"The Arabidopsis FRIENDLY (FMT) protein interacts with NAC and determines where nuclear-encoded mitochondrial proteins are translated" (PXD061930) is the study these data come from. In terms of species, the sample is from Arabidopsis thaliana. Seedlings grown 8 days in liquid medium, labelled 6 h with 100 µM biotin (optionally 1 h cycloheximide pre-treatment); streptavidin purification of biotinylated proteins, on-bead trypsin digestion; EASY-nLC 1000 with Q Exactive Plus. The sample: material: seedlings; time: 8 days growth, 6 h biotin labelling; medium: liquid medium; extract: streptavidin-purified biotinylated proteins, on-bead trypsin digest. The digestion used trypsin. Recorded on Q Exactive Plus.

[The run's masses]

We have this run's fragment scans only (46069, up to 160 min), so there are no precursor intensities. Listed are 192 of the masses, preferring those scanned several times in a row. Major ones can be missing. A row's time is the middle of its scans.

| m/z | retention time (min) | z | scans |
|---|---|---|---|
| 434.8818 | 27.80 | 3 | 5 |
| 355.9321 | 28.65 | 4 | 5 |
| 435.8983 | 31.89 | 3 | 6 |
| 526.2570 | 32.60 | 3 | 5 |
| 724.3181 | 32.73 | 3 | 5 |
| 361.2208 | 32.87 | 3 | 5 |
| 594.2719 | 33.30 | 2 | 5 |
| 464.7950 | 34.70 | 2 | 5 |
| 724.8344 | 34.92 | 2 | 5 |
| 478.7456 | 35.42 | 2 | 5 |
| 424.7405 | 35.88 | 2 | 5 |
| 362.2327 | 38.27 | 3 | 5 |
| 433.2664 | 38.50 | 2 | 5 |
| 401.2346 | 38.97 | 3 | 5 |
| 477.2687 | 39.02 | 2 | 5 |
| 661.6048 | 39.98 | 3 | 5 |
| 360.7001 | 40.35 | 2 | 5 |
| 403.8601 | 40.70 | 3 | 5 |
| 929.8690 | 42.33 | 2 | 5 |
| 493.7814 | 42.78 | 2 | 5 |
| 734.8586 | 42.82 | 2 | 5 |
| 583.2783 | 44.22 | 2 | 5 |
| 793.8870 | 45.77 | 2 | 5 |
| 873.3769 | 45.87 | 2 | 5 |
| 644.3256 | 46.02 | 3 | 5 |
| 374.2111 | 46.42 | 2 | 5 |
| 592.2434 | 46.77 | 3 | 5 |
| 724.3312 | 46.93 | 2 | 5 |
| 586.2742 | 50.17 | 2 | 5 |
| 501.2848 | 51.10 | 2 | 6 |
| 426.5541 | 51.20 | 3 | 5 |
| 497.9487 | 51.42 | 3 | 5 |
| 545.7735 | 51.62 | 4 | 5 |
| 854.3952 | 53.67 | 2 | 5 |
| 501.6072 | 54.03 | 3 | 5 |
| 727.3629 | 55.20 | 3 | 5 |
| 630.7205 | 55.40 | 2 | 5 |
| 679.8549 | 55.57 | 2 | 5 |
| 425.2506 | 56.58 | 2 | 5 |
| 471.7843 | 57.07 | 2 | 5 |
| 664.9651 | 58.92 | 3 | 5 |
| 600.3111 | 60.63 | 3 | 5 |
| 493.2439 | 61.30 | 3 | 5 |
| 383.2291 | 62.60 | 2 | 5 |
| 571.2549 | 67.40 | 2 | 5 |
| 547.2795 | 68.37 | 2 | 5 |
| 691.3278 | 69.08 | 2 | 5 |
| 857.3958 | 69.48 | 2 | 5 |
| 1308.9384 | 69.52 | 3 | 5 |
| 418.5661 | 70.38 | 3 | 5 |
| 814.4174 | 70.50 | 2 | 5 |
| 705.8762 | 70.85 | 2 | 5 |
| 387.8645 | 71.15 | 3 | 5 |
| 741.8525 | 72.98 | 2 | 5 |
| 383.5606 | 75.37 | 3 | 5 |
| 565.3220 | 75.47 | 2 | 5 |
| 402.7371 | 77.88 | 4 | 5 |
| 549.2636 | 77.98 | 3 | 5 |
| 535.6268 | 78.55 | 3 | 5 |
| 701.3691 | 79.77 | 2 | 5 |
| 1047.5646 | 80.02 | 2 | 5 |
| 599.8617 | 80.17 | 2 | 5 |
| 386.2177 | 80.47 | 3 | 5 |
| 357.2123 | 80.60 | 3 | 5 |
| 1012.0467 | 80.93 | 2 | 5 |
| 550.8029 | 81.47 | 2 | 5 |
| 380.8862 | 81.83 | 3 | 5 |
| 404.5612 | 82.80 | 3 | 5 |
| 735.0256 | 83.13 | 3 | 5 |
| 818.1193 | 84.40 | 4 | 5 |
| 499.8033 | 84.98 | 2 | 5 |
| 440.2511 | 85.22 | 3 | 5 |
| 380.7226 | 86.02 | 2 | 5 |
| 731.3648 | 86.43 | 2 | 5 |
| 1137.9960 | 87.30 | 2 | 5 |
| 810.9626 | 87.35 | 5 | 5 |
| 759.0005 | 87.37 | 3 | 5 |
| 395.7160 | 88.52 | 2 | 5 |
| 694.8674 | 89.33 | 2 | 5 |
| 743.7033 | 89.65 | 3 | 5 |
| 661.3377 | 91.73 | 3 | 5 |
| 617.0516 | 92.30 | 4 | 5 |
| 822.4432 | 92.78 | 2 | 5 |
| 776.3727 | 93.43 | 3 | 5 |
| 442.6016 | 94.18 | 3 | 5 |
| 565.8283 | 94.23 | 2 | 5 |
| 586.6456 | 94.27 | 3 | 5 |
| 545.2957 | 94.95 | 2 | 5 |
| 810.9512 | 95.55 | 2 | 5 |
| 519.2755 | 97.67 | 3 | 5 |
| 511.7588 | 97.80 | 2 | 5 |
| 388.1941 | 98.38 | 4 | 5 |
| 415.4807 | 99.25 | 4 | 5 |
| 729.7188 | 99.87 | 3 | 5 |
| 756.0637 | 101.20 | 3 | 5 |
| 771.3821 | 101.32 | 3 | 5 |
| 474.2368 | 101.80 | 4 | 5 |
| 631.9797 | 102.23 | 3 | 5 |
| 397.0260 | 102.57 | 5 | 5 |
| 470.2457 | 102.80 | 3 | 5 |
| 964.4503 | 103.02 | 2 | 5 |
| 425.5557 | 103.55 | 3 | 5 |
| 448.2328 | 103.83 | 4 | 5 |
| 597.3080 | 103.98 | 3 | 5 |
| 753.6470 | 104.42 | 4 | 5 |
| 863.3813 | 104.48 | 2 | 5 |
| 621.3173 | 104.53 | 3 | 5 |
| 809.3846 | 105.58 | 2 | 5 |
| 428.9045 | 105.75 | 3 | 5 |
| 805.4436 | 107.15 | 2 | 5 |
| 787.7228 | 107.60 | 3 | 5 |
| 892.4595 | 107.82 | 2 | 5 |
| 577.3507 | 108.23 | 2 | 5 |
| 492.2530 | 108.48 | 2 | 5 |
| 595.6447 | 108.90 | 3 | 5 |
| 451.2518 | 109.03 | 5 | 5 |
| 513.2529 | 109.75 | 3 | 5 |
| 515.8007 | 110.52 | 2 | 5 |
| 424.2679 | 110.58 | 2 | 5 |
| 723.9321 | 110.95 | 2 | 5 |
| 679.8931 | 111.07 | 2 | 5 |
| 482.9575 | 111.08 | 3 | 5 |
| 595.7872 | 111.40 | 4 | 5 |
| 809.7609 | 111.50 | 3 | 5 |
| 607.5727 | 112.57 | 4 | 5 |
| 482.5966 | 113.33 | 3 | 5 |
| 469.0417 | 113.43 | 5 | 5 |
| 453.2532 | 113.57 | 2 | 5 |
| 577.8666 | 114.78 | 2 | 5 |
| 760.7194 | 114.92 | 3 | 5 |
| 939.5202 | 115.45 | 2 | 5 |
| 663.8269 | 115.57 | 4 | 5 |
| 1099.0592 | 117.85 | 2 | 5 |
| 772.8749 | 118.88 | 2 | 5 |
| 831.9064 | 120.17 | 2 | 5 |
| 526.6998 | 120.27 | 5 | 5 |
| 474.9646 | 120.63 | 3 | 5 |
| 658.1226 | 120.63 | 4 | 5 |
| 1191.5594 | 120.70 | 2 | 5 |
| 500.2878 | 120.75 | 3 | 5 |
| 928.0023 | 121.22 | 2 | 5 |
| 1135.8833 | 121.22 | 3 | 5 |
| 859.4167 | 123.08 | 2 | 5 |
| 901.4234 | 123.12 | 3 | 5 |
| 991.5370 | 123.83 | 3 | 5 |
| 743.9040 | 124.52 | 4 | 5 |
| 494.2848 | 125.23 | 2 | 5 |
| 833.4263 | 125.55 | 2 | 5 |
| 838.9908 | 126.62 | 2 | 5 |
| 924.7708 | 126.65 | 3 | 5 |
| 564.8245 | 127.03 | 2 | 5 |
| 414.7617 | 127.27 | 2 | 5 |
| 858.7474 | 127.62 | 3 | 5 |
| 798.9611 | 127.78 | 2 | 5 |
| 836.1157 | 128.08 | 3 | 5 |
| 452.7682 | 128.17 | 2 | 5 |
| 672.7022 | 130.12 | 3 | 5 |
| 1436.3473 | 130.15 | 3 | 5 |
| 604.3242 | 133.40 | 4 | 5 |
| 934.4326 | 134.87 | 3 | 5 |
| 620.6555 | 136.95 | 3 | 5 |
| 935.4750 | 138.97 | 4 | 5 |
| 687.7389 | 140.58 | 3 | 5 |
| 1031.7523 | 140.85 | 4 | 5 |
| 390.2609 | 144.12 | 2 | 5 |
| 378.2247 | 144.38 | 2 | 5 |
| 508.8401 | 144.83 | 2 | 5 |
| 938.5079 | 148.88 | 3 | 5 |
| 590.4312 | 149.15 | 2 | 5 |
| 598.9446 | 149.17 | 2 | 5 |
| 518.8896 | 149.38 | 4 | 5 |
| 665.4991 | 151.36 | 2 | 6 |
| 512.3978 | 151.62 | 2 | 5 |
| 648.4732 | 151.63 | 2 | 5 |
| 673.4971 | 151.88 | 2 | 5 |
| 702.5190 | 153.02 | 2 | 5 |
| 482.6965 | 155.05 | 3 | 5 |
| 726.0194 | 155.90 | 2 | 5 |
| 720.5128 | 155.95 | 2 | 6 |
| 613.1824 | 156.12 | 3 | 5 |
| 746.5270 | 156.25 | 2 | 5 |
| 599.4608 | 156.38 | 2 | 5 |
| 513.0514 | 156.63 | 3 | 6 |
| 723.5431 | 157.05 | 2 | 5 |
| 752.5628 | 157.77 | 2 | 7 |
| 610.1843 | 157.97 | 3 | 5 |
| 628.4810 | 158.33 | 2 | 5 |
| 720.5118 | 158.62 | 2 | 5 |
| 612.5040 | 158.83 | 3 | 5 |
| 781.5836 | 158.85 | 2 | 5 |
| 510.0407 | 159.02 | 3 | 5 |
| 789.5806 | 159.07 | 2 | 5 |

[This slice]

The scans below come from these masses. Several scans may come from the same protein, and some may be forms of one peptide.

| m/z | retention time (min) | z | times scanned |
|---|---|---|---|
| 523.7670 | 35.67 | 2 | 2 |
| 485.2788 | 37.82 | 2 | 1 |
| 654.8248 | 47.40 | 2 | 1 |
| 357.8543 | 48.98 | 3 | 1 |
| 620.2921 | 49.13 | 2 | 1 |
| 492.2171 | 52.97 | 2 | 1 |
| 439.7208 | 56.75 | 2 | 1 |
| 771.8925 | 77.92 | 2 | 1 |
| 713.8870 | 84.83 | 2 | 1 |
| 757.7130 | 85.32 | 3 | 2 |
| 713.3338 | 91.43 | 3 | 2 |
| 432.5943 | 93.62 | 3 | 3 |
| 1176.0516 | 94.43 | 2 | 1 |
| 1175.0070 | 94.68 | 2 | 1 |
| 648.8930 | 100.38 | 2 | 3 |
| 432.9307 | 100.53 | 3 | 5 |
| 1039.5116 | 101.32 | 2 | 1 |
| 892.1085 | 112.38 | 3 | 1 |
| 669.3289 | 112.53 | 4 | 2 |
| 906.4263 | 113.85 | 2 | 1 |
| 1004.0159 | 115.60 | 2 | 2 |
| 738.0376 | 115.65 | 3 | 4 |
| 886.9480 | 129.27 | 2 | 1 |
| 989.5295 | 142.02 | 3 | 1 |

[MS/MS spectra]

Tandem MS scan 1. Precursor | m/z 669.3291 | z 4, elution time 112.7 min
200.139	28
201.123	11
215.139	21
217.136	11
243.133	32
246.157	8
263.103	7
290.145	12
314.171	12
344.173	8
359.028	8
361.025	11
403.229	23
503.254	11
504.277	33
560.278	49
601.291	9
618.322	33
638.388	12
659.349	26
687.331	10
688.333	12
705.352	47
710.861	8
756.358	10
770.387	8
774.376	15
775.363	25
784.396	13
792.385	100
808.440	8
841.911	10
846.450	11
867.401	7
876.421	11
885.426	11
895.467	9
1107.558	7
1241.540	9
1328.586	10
Best hit: IEAKPVYNKDDFFDSLSSNTIDR
Estimated probability: 99%
Source protein: Protein decapping 5 (DCP5, Q9C658)
Peaks accounted for: AK internal (200.139) | SL internal (201.123) | a2 (215.139) | b2 (243.133) | DF internal (263.103) | y2 (290.145) | b3 (314.171) | y6-H2O++ (344.173) | y3 (403.229) | y4 (504.277) | y5-NH3 (601.291) | y5 (618.322) | b6 (638.388) | y6-NH3 (688.333) | y6 (705.352) | b12++ (710.861) | y7-H2O (774.376) | y7-NH3 (775.363) | b13++ (784.396) | y7 (792.385) | b14++ (841.911) | b15-H2O++ (876.421) | b15++ (885.426)

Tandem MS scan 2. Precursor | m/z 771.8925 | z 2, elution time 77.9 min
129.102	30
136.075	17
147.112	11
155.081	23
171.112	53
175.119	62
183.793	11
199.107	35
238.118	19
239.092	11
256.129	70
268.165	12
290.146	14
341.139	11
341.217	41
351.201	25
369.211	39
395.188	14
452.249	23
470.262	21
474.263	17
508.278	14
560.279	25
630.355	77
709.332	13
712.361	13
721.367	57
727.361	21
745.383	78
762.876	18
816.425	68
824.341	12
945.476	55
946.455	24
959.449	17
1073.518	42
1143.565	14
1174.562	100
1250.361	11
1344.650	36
Best hit: TPGLTQEAN[Deamidated]GVAIDR
Estimated probability: 99%
Source protein: Beta carbonic anhydrase 5, chloroplastic (BCA5, Q94CE3)
Peaks accounted for: PG internal (155.081) | a2 (171.112) | y1 (175.119) | b2 (199.107) | b3-H2O (238.118) | b3 (256.129) | PGL internal (268.165) | y2 (290.146) | a4 (341.217) | b4-H2O (351.201) | b4 (369.211) | b5-H2O (452.249) | b5 (470.262) | y4 (474.263) | y6 (630.355) | y14-H2O++ (712.361) | y14++ (721.367) | b7 (727.361) | y7 (745.383) | parent-H2O++ (762.876) | y8 (816.425) | y9 (945.476) | y10 (1073.518) | y11 (1174.562)

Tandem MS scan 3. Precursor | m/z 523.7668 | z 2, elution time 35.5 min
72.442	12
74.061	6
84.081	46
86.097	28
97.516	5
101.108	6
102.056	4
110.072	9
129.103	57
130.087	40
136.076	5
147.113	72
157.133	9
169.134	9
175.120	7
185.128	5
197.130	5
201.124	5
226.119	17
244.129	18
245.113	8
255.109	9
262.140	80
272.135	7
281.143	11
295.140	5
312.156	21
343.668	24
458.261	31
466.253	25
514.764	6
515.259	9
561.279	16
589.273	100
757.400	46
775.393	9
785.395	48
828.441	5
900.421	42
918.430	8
Best hit: DRGPYPVDK
Estimated probability: 99%
Source protein: DUF3700 domain-containing protein (At5g43830, A0A178U6D3)
Peaks accounted for: Imm-K-NH3 (84.081) | Imm-K (101.108) | y1-H2O (129.103) | y1-NH3 (130.087) | Imm-Y (136.076) | y1 (147.113) | PV-CO internal (169.134) | PV internal (197.130) | y2-H2O (244.129) | y2-NH3 (245.113) | b2-NH3 (255.109) | y2 (262.140) | b2 (272.135) | b5++ (295.140) | PVD internal (312.156) | b6++ (343.668) | y4 (458.261) | y8++ (466.253) | parent-H2O++ (514.764) | parent-NH3++ (515.259) | a5 (561.279) | b5 (589.273) | a7 (757.400) | y7 (775.393) | b7 (785.395) | b8 (900.421)

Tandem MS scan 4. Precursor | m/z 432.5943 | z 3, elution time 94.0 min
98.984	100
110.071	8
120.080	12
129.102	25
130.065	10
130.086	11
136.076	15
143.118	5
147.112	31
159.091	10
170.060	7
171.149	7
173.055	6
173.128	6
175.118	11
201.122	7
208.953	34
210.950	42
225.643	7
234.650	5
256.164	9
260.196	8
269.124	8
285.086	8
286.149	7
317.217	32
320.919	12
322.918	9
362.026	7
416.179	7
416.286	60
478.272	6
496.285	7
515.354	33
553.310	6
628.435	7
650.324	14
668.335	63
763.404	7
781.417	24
Best hit: ERPIGDLVVGLK
Estimated probability: 99%
Source protein: 3-phosphoshikimate 1-carboxyvinyltransferase, chloroplastic (At2g45300, P05466)
Peaks accounted for: y1-H2O (129.102) | y1-NH3 (130.086) | y1 (147.112) | GD internal (173.055) | VVG internal (256.164) | y2 (260.196) | b2-NH3 (269.124) | b2 (286.149) | y3 (317.217) | y4 (416.286) | b4-H2O (478.272) | b4 (496.285) | y5 (515.354) | b5 (553.310) | y6 (628.435) | b6-H2O (650.324) | b6 (668.335) | b7-H2O (763.404) | b7 (781.417)

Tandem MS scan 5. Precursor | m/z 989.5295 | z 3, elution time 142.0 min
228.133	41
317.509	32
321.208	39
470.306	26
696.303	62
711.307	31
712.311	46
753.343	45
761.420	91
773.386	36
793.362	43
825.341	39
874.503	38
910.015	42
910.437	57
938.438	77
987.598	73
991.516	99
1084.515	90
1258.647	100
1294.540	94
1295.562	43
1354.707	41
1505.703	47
Best hit: not identified

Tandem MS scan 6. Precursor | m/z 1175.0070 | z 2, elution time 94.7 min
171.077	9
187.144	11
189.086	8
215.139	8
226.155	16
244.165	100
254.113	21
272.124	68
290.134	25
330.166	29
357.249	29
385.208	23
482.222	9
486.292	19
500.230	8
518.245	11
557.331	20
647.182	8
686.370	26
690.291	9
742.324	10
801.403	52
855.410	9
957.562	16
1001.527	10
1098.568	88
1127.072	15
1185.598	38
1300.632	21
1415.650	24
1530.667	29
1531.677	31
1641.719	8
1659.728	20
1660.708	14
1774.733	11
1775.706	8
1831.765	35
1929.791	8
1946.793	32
Best hit: STTLDGDEDDDSPTVDEAELPK
Estimated probability: 99%
Source protein: Protein decapping 5 (DCP5, Q9C658)
Peaks accounted for: b2-H2O (171.077) | TL-CO internal (187.144) | b2 (189.086) | TL internal (215.139) | y2-H2O (226.155) | y2 (244.165) | b3-H2O (272.124) | b3 (290.134) | TLD internal (330.166) | y3 (357.249) | b4-H2O (385.208) | y4 (486.292) | b5-H2O (500.230) | b5 (518.245) | y5 (557.331) | y6 (686.370) | b7 (690.291) | y7 (801.403) | y10 (1098.568) | y11 (1185.598) | y12 (1300.632) | y13 (1415.650) | y14 (1530.667) | y14 isotope (1531.677) | y15-H2O (1641.719) | y15 (1659.728) | y16 (1774.733) | y17 (1831.765) | y18 (1946.793)

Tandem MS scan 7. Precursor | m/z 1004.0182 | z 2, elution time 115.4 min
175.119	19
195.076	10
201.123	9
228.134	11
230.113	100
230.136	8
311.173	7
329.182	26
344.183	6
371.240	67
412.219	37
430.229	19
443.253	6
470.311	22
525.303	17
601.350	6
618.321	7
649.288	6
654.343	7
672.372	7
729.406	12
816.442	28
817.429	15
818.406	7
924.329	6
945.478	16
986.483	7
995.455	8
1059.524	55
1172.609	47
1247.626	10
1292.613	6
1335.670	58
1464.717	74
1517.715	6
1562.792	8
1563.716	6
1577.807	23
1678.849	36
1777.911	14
Best hit: TQVTIEYINESGAMVPVR
Estimated probability: 99%
Source protein: S-adenosylmethionine synthase 4 (METK4, Q9LUT2)
Peaks accounted for: y1 (175.119) | VT internal (201.123) | QV internal (228.134) | b2 (230.113) | b3-H2O (311.173) | b3 (329.182) | TIE internal (344.183) | y3 (371.240) | b4-H2O (412.219) | b4 (430.229) | VTIE internal (443.253) | y4 (470.311) | b5-H2O (525.303) | y5 (601.350) | b6-H2O (654.343) | y7 (729.406) | y8 (816.442) | y9 (945.478) | y10 (1059.524) | y11 (1172.609) | y12 (1335.670) | y13 (1464.717) | y14 (1577.807) | y15 (1678.849) | y16 (1777.911)

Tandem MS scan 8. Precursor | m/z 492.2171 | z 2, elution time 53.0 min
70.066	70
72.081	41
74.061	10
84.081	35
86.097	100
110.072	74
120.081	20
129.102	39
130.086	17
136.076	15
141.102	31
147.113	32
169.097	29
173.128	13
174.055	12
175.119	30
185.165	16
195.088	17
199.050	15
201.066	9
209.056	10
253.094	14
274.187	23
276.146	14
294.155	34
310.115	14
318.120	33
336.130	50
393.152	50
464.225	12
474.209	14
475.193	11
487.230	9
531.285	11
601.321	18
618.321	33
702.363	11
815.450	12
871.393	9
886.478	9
Best hit: unknown

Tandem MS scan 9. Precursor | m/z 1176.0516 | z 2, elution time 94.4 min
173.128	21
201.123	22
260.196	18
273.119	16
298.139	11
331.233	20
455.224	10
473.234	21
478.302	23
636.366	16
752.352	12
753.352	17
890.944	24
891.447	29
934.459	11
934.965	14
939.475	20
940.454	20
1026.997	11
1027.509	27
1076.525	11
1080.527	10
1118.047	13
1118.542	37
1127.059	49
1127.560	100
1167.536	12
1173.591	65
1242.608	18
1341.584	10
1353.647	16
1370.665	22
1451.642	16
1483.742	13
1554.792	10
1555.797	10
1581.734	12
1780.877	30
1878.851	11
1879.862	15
Best hit: TVANSPEALQS[Phospho]PHSSESAFALK
Estimated probability: 99%
Source protein: DUF3700 domain-containing protein (At5g43830, A0A178U6D3)
Peaks accounted for: a2 (173.128) | b2 (201.123) | y2 (260.196) | ANS internal (273.119) | PEA internal (298.139) | y3 (331.233) | b5-H2O (455.224) | b5 (473.234) | y4 (478.302) | y6 (636.366) | b8-H2O (752.352) | y17-H3PO4++ (890.944) | y17-H3PO4++ isotope (891.447) | y18-H3PO4++ (934.459) | y18-H3PO4++ isotope (934.965) | y9 (939.475) | y20-H3PO4++ (1026.997) | y10 (1076.525) | b11-H3PO4 (1080.527) | parent-H3PO4++ (1127.059) | parent-H3PO4++ isotope (1127.560) | parent-NH3++ (1167.536) | y11 (1173.591) | y12-H3PO4 (1242.608) | y13-H3PO4 (1370.665) | y14-H3PO4 (1483.742) | y15-H3PO4 (1554.792) | y15-H3PO4 isotope (1555.797) | y14 (1581.734) | y17-H3PO4 (1780.877) | y17 (1878.851) | y17 isotope (1879.862)

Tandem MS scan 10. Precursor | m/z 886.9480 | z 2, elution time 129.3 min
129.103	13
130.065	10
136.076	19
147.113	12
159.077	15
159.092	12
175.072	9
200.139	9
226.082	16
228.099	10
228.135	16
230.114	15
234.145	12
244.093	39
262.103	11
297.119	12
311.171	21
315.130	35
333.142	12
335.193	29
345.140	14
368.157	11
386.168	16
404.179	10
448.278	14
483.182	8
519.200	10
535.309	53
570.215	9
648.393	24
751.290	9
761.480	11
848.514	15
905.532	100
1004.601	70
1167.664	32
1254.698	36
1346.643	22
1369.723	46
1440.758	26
Best hit: SSSAADSYVGSLISLTSK
Estimated probability: 99%
Source protein: Protein decapping 5 (DCP5, Q9C658)
Peaks accounted for: y1-H2O (129.103) | Imm-Y (136.076) | y1 (147.113) | SA internal (159.077) | b2 (175.072) | SAA internal (230.114) | y2 (234.145) | b3-H2O (244.093) | b3 (262.103) | b4-H2O (315.130) | b4 (333.142) | y3 (335.193) | SAAD internal (345.140) | b5-H2O (386.168) | b5 (404.179) | y4 (448.278) | b6 (519.200) | y5 (535.309) | y6 (648.393) | b8-H2O (751.290) | y7 (761.480) | y8 (848.514) | y9 (905.532) | y10 (1004.601) | y11 (1167.664) | y12 (1254.698) | y13 (1369.723) | y14 (1440.758)

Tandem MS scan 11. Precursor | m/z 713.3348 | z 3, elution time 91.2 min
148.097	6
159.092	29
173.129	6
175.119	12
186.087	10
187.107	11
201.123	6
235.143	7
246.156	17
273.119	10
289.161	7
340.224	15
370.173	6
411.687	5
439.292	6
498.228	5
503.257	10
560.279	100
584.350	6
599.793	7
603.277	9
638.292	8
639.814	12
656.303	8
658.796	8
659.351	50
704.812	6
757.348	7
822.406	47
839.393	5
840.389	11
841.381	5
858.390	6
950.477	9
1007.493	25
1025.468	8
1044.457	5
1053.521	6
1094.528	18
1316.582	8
Best hit: no peptide assigned

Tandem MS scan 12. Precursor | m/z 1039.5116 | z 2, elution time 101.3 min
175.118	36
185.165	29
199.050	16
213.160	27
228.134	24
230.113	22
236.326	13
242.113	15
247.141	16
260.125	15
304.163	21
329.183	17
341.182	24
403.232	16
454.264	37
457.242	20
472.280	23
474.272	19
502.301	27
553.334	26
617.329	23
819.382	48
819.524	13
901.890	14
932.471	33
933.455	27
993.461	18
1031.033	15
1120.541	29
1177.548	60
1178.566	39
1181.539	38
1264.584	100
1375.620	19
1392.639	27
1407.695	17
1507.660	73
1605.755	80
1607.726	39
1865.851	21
Best hit: LVTGTVDQSGGMLSDDVVER
Estimated probability: 99%
Source protein: Ferredoxin C 1, chloroplastic (FDC1, O23344)
Peaks accounted for: y1 (175.118) | a2 (185.165) | b2 (213.160) | TGT-H2O internal (242.113) | TGT internal (260.125) | y2 (304.163) | y3 (403.232) | b5-H2O (454.264) | b5 (472.280) | y4 (502.301) | b6-H2O (553.334) | y5 (617.329) | y7 (819.382) | y8 (932.471) | y10 (1120.541) | y11 (1177.548) | y12 (1264.584) | y13-NH3 (1375.620) | y13 (1392.639) | y14 (1507.660) | y18 (1865.851)

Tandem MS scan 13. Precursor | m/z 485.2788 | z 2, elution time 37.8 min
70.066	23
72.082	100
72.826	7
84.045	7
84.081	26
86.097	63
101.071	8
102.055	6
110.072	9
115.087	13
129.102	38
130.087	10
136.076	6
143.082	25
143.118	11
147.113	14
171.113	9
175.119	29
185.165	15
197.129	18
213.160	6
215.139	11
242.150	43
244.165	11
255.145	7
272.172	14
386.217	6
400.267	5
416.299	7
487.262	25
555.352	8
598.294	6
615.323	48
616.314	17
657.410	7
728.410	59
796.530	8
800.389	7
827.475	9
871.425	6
Best hit: AAVLQTNPR
Estimated probability: 99%
Source protein: Elongation factor-like 1 (At3g22980, A0A654F9U8)
Peaks accounted for: Imm-P (70.066) | Imm-V (72.082) | Imm-Q-NH3 (84.045) | Imm-L/I (86.097) | Imm-Q (101.071) | a2 (115.087) | b2 (143.082) | AV-CO internal (143.118) | AV internal (171.113) | y1 (175.119) | VL-CO internal (185.165) | VL internal (213.160) | b3 (242.150) | y2-NH3 (255.145) | y2 (272.172) | y3 (386.217) | y4 (487.262) | y5-NH3 (598.294) | y5 (615.323) | y6 (728.410) | y7 (827.475)

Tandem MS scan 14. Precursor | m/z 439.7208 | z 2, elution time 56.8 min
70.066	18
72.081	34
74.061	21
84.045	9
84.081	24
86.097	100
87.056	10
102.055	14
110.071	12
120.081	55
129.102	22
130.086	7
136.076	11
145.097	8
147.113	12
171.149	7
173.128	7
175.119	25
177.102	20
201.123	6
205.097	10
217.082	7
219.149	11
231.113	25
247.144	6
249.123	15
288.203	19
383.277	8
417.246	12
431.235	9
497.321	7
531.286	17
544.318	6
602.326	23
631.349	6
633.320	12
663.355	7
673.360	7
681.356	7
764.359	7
Best hit: EFANELR
Estimated probability: 99%
Source protein: Exocyst complex component SEC3A (SEC3A, Q9SX85)
Peaks accounted for: Imm-E-H2O (84.045) | Imm-L/I (86.097) | Imm-N (87.056) | a1 (102.055) | Imm-F (120.081) | y1 (175.119) | a2 (249.123) | y2 (288.203) | y3 (417.246) | y4 (531.286) | y5 (602.326)

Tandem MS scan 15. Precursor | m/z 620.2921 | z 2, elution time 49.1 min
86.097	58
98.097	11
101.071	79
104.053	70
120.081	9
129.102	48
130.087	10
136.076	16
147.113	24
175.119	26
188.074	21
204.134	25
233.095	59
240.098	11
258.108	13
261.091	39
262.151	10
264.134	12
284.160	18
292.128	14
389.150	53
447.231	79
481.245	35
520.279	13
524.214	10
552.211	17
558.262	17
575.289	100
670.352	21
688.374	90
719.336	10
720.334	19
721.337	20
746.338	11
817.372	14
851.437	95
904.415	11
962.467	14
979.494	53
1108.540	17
Best hit: MEQYIQGQSR
Estimated probability: 99%
Source protein: Exocyst complex component SEC3A (SEC3A, Q9SX85) (or a close relative)
Peaks accounted for: Imm-L/I (86.097) | Imm-Q (101.071) | Imm-M (104.053) | Imm-Y (136.076) | y1 (175.119) | a2 (233.095) | EQ-H2O internal (240.098) | EQ internal (258.108) | b2 (261.091) | y2 (262.151) | QY-CO internal (264.134) | QY internal (292.128) | b3 (389.150) | y4 (447.231) | y8-H2O++ (481.245) | a4 (524.214) | b4 (552.211) | y5-NH3 (558.262) | y5 (575.289) | y6 (688.374) | y7 (851.437) | y8-NH3 (962.467) | y8 (979.494) | y9 (1108.540)

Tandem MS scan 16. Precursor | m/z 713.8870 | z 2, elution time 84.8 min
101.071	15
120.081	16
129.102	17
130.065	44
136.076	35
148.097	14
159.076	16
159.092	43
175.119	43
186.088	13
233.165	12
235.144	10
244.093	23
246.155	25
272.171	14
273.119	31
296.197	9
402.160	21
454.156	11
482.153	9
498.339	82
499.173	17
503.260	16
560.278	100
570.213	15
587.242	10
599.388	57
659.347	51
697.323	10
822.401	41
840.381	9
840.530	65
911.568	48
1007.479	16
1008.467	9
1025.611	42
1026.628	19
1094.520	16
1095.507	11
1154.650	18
Best hit: TGNENAQLTPLLR
Estimated probability: 99%
Source protein: Mitochondrial adenine nucleotide transporter ADNT1 (ADNT1, O04619)
Peaks accounted for: Imm-Q (101.071) | b2 (159.076) | y1 (175.119) | NA internal (186.088) | NE internal (244.093) | b3 (273.119) | b4 (402.160) | y4 (498.339) | b5-NH3 (499.173) | b6-NH3 (570.213) | b6 (587.242) | y5 (599.388) | y7 (840.530) | y8 (911.568) | b10-H2O (1008.467) | y9 (1025.611) | y10 (1154.650)

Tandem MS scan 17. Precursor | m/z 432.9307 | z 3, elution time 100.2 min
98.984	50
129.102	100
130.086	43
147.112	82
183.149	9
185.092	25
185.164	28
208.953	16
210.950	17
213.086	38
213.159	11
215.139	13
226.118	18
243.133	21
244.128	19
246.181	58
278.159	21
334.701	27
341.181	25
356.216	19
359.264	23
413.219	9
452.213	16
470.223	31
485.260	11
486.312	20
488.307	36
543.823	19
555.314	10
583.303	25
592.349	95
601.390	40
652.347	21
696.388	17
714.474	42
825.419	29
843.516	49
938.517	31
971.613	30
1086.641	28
Best hit: IPDKEILEIVK
Estimated probability: 99%
Source protein: S-adenosylmethionine synthase 4 (METK4, Q9LUT2)
Peaks accounted for: y1-H2O (129.102) | y1-NH3 (130.086) | y1 (147.112) | a2 (183.149) | PD-CO internal (185.092) | IV-CO internal (185.164) | PD internal (213.086) | IV internal (213.159) | EI-CO internal (215.139) | EI internal (243.133) | DK internal (244.128) | y2 (246.181) | PDK internal (341.181) | EIL internal (356.216) | y3 (359.264) | PDKE internal (470.223) | EILE internal (485.260) | y8++ (486.312) | y4 (488.307) | y9++ (543.823) | a5 (555.314) | b5 (583.303) | y10++ (592.349) | y5 (601.390) | b6 (696.388) | y6 (714.474) | y7 (843.516) | b8 (938.517) | y8 (971.613) | y9 (1086.641)

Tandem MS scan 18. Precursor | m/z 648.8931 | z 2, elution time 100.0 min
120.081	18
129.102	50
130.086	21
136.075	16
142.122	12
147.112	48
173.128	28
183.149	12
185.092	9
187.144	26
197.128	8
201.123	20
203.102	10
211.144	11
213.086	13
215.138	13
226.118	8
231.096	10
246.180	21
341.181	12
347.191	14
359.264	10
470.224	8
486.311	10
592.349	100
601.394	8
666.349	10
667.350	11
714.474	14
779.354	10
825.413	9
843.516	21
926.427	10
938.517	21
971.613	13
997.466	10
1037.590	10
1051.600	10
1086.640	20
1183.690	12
Same neutral mass as scan 17, in a different charge state and at about the same time. The peaks in common include scan 17's y3, y5, y6, y7, y8, y8++, y9 and y10++.
Best hit: IPDKEILEIVK
Estimated probability: 99%
Source protein: S-adenosylmethionine synthase 4 (METK4, Q9LUT2)
Peaks accounted for: y1-H2O (129.102) | y1-NH3 (130.086) | y1 (147.112) | a2 (183.149) | PD-CO internal (185.092) | b2 (211.144) | PD internal (213.086) | y2 (246.180) | PDK internal (341.181) | y3 (359.264) | PDKE internal (470.224) | y8++ (486.311) | y10++ (592.349) | y5 (601.394) | y6 (714.474) | y7 (843.516) | b8 (938.517) | y8 (971.613) | b9 (1051.600) | y9 (1086.640) | y10 (1183.690)
Probable second peptide in the scan: LTTEEEDKAFSDMVAEK, charge 3, m/z 648.30; its peaks: b2 (215.138) | y3 (347.191) | y7 (779.354) | y8 (926.427) | y9 (997.466)

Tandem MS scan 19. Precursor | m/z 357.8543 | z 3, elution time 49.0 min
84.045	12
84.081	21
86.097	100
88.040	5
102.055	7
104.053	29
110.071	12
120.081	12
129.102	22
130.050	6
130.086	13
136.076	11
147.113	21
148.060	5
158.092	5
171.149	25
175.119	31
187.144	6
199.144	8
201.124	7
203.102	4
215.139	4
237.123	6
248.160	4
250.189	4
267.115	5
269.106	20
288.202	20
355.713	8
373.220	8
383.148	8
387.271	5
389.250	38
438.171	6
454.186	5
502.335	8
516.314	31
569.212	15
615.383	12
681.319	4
Best hit: MHNADITLR selected as M+1
Estimated probability: 90%
Peaks accounted for: Imm-L/I (86.097) | Imm-D (88.040) | Imm-M (104.053) | Imm-H (110.071) | y1-NH3 (158.092) | y1 (175.119) | IT-CO internal (187.144) | IT internal (215.139) | b2 (269.106) | y2 (288.202) | b3 (383.148) | y3 (389.250) | HNAD internal (438.171) | b4 (454.186) | y4 (502.335) | b5 (569.212)

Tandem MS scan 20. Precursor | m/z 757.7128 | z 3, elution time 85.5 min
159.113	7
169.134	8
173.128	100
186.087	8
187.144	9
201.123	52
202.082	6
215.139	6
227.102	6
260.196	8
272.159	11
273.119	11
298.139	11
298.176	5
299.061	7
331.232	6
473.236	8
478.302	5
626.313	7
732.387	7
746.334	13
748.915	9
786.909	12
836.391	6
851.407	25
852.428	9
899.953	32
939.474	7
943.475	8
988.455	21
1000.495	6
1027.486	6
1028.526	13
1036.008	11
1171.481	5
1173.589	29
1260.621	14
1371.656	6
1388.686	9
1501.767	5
Compared with scan 9, this peptide measures about 79.97 Da lighter. Shared peaks include that scan's b2, b5, y2, y3, y4, y9 and y11. Shifted by that mass: that scan's y14 to 1501.767.
Best hit: TVANSPEALQSPHSSESAFALK
Estimated probability: 99%
Source protein: DUF3700 domain-containing protein (At5g43830, A0A178U6D3)
Peaks accounted for: a2 (173.128) | AN internal (186.087) | b2 (201.123) | NS internal (202.082) | PE internal (227.102) | y2 (260.196) | b3 (272.159) | ANS internal (273.119) | PEA internal (298.139) | y3 (331.232) | b5 (473.236) | y4 (478.302) | PEALQS internal (626.313) | y15++ (786.909) | y17++ (899.953) | y9 (939.474) | y18++ (943.475) | y19++ (1000.495) | y20-NH3++ (1027.486) | y20++ (1036.008) | y11 (1173.589) | y12 (1260.621) | y13-NH3 (1371.656) | y13 (1388.686) | y14 (1501.767)

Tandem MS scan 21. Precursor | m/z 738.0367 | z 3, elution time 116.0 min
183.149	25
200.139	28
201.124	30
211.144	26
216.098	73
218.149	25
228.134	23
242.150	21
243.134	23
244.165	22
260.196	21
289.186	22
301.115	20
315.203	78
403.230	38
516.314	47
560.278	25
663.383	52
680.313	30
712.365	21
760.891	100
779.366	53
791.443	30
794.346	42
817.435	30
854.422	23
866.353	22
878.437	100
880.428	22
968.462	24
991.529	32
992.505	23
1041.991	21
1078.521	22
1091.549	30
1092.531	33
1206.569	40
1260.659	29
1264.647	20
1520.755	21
Best hit: no reliable match

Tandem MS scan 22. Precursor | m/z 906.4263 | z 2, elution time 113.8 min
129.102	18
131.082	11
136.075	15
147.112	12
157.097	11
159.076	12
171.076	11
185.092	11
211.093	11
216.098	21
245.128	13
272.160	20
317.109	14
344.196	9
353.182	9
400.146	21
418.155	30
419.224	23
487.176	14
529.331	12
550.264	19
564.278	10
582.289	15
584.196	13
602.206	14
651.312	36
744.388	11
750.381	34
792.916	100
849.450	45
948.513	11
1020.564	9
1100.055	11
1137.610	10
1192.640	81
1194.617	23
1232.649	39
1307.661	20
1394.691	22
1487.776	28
Best hit: DSNTSDPFVVVTMGSQK
Estimated probability: 99%
Source protein: Protein C2-DOMAIN ABA-RELATED 8 (CAR8, O49303)
Peaks accounted for: y1-H2O (129.102) | y1 (147.112) | NT internal (216.098) | PF internal (245.128) | b3 (317.109) | y3-H2O (344.196) | b4-H2O (400.146) | b4 (418.155) | y4 (419.224) | b5-H2O (487.176) | y5 (550.264) | b6-H2O (602.206) | y6 (651.312) | y7 (750.381) | y8 (849.450) | y9 (948.513) | y11 (1192.640) | y12 (1307.661) | y13 (1394.691)

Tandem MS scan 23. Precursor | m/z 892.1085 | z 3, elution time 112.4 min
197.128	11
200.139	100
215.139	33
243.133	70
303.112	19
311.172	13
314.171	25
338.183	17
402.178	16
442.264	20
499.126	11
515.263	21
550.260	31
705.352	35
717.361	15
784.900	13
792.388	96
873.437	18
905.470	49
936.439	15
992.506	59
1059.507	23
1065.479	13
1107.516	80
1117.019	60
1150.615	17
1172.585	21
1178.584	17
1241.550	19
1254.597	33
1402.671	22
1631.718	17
Same neutral mass as scan 1, in a different charge state and at about the same time. The peaks in common include scan 1's b2, b3, y6 and y7.
Best hit: IEAKPVYNKDDFFDSLSSNTIDR
Estimated probability: 90%
Source protein: Protein decapping 5 (DCP5, Q9C658)
Peaks accounted for: PV internal (197.128) | AK internal (200.139) | a2 (215.139) | b2 (243.133) | b3 (314.171) | b4 (442.264) | y6 (705.352) | PVYNKD internal (717.361) | y7 (792.388) | y8 (905.470) | y9 (992.506) | y10 (1107.516) | y19++ (1117.019) | y11 (1254.597) | y14 (1631.718)

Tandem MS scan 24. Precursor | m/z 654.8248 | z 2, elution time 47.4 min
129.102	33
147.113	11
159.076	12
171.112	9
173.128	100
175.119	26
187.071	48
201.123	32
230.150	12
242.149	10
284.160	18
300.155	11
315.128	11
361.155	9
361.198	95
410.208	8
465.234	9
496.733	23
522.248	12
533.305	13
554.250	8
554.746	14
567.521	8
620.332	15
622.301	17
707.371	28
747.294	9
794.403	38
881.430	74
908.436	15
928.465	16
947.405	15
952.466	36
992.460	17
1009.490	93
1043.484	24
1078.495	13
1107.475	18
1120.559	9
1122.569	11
Best hit: GEIGASSSSSSALR
Estimated probability: 99%
Source protein: B3 domain-containing transcription factor NGA3 (NGA3, Q9MAN1)
Peaks accounted for: a2 (159.076) | IG internal (171.112) | y1 (175.119) | b2 (187.071) | IGA internal (242.149) | b3 (300.155) | b5-H2O (410.208) | y11-NH3++ (496.733) | y5 (533.305) | y6 (620.332) | y7 (707.371) | y8 (794.403) | y9 (881.430) | y10 (952.466) | y11-NH3 (992.460) | y11 (1009.490) | y12 (1122.569)

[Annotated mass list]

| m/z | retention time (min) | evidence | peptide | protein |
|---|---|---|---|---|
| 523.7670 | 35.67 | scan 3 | DRGPYPVDK | DUF3700 domain-containing protein (A0A178U6D3) |
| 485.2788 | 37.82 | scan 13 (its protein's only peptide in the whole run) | AAVLQTNPR | Elongation factor-like 1 (A0A654F9U8) (rests on one peptide) |
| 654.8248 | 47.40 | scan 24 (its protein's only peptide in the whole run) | GEIGASSSSSSALR | NGA3 (rests on one peptide) |
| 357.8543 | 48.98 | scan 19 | MHNADITLR selected as M+1 | - |
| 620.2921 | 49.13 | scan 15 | MEQYIQGQSR | SEC3A (or a close relative) |
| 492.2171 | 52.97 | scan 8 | not assigned | - |
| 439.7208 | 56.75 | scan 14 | EFANELR | SEC3A |
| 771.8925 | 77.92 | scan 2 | TPGLTQEAN[Deamidated]GVAIDR | BCA5 |
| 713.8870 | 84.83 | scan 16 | TGNENAQLTPLLR | ADNT1 |
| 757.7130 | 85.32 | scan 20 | TVANSPEALQSPHSSESAFALK | DUF3700 domain-containing protein (A0A178U6D3) |
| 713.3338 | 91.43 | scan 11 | not assigned | - |
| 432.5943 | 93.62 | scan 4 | ERPIGDLVVGLK | At2g45300 |
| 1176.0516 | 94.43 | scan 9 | TVANSPEALQS[Phospho]PHSSESAFALK | DUF3700 domain-containing protein (A0A178U6D3) |
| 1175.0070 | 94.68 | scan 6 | STTLDGDEDDDSPTVDEAELPK | DCP5 |
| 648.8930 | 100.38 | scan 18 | IPDKEILEIVK | METK4 |
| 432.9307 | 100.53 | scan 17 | IPDKEILEIVK | METK4 |
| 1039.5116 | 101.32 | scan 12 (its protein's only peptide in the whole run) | LVTGTVDQSGGMLSDDVVER | FDC1 (rests on one peptide) |
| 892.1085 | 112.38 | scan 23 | IEAKPVYNKDDFFDSLSSNTIDR | DCP5 |
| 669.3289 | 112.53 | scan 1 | IEAKPVYNKDDFFDSLSSNTIDR | DCP5 |
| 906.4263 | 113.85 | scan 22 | DSNTSDPFVVVTMGSQK | CAR8 |
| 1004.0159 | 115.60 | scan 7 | TQVTIEYINESGAMVPVR | METK4 |
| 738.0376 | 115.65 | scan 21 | not assigned | - |
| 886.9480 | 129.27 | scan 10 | SSSAADSYVGSLISLTSK | DCP5 |
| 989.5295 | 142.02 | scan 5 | not assigned | - |

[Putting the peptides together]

- Scans 1, 6, 10 and 23: 3 peptides of Protein decapping 5 (DCP5, Q9C658). These scans cover residues 10-27 and 486-530 of its 611 residues.
- Scans 3, 9 and 20: 2 peptides of DUF3700 domain-containing protein (At5g43830, A0A178U6D3). These scans cover residues 8-29 and 115-123 of its 251 residues.
- Scans 7, 17 and 18: 2 peptides of S-adenosylmethionine synthase 4 (METK4, Q9LUT2). These scans cover residues 170-187 and 328-338 of its 393 residues.
- Scans 14 and 15: 2 peptides of Exocyst complex component SEC3A (SEC3A, Q9SX85). These scans cover residues 468-474 and 688-697 of its 887 residues. 1 of the peptides could also come from a close relative.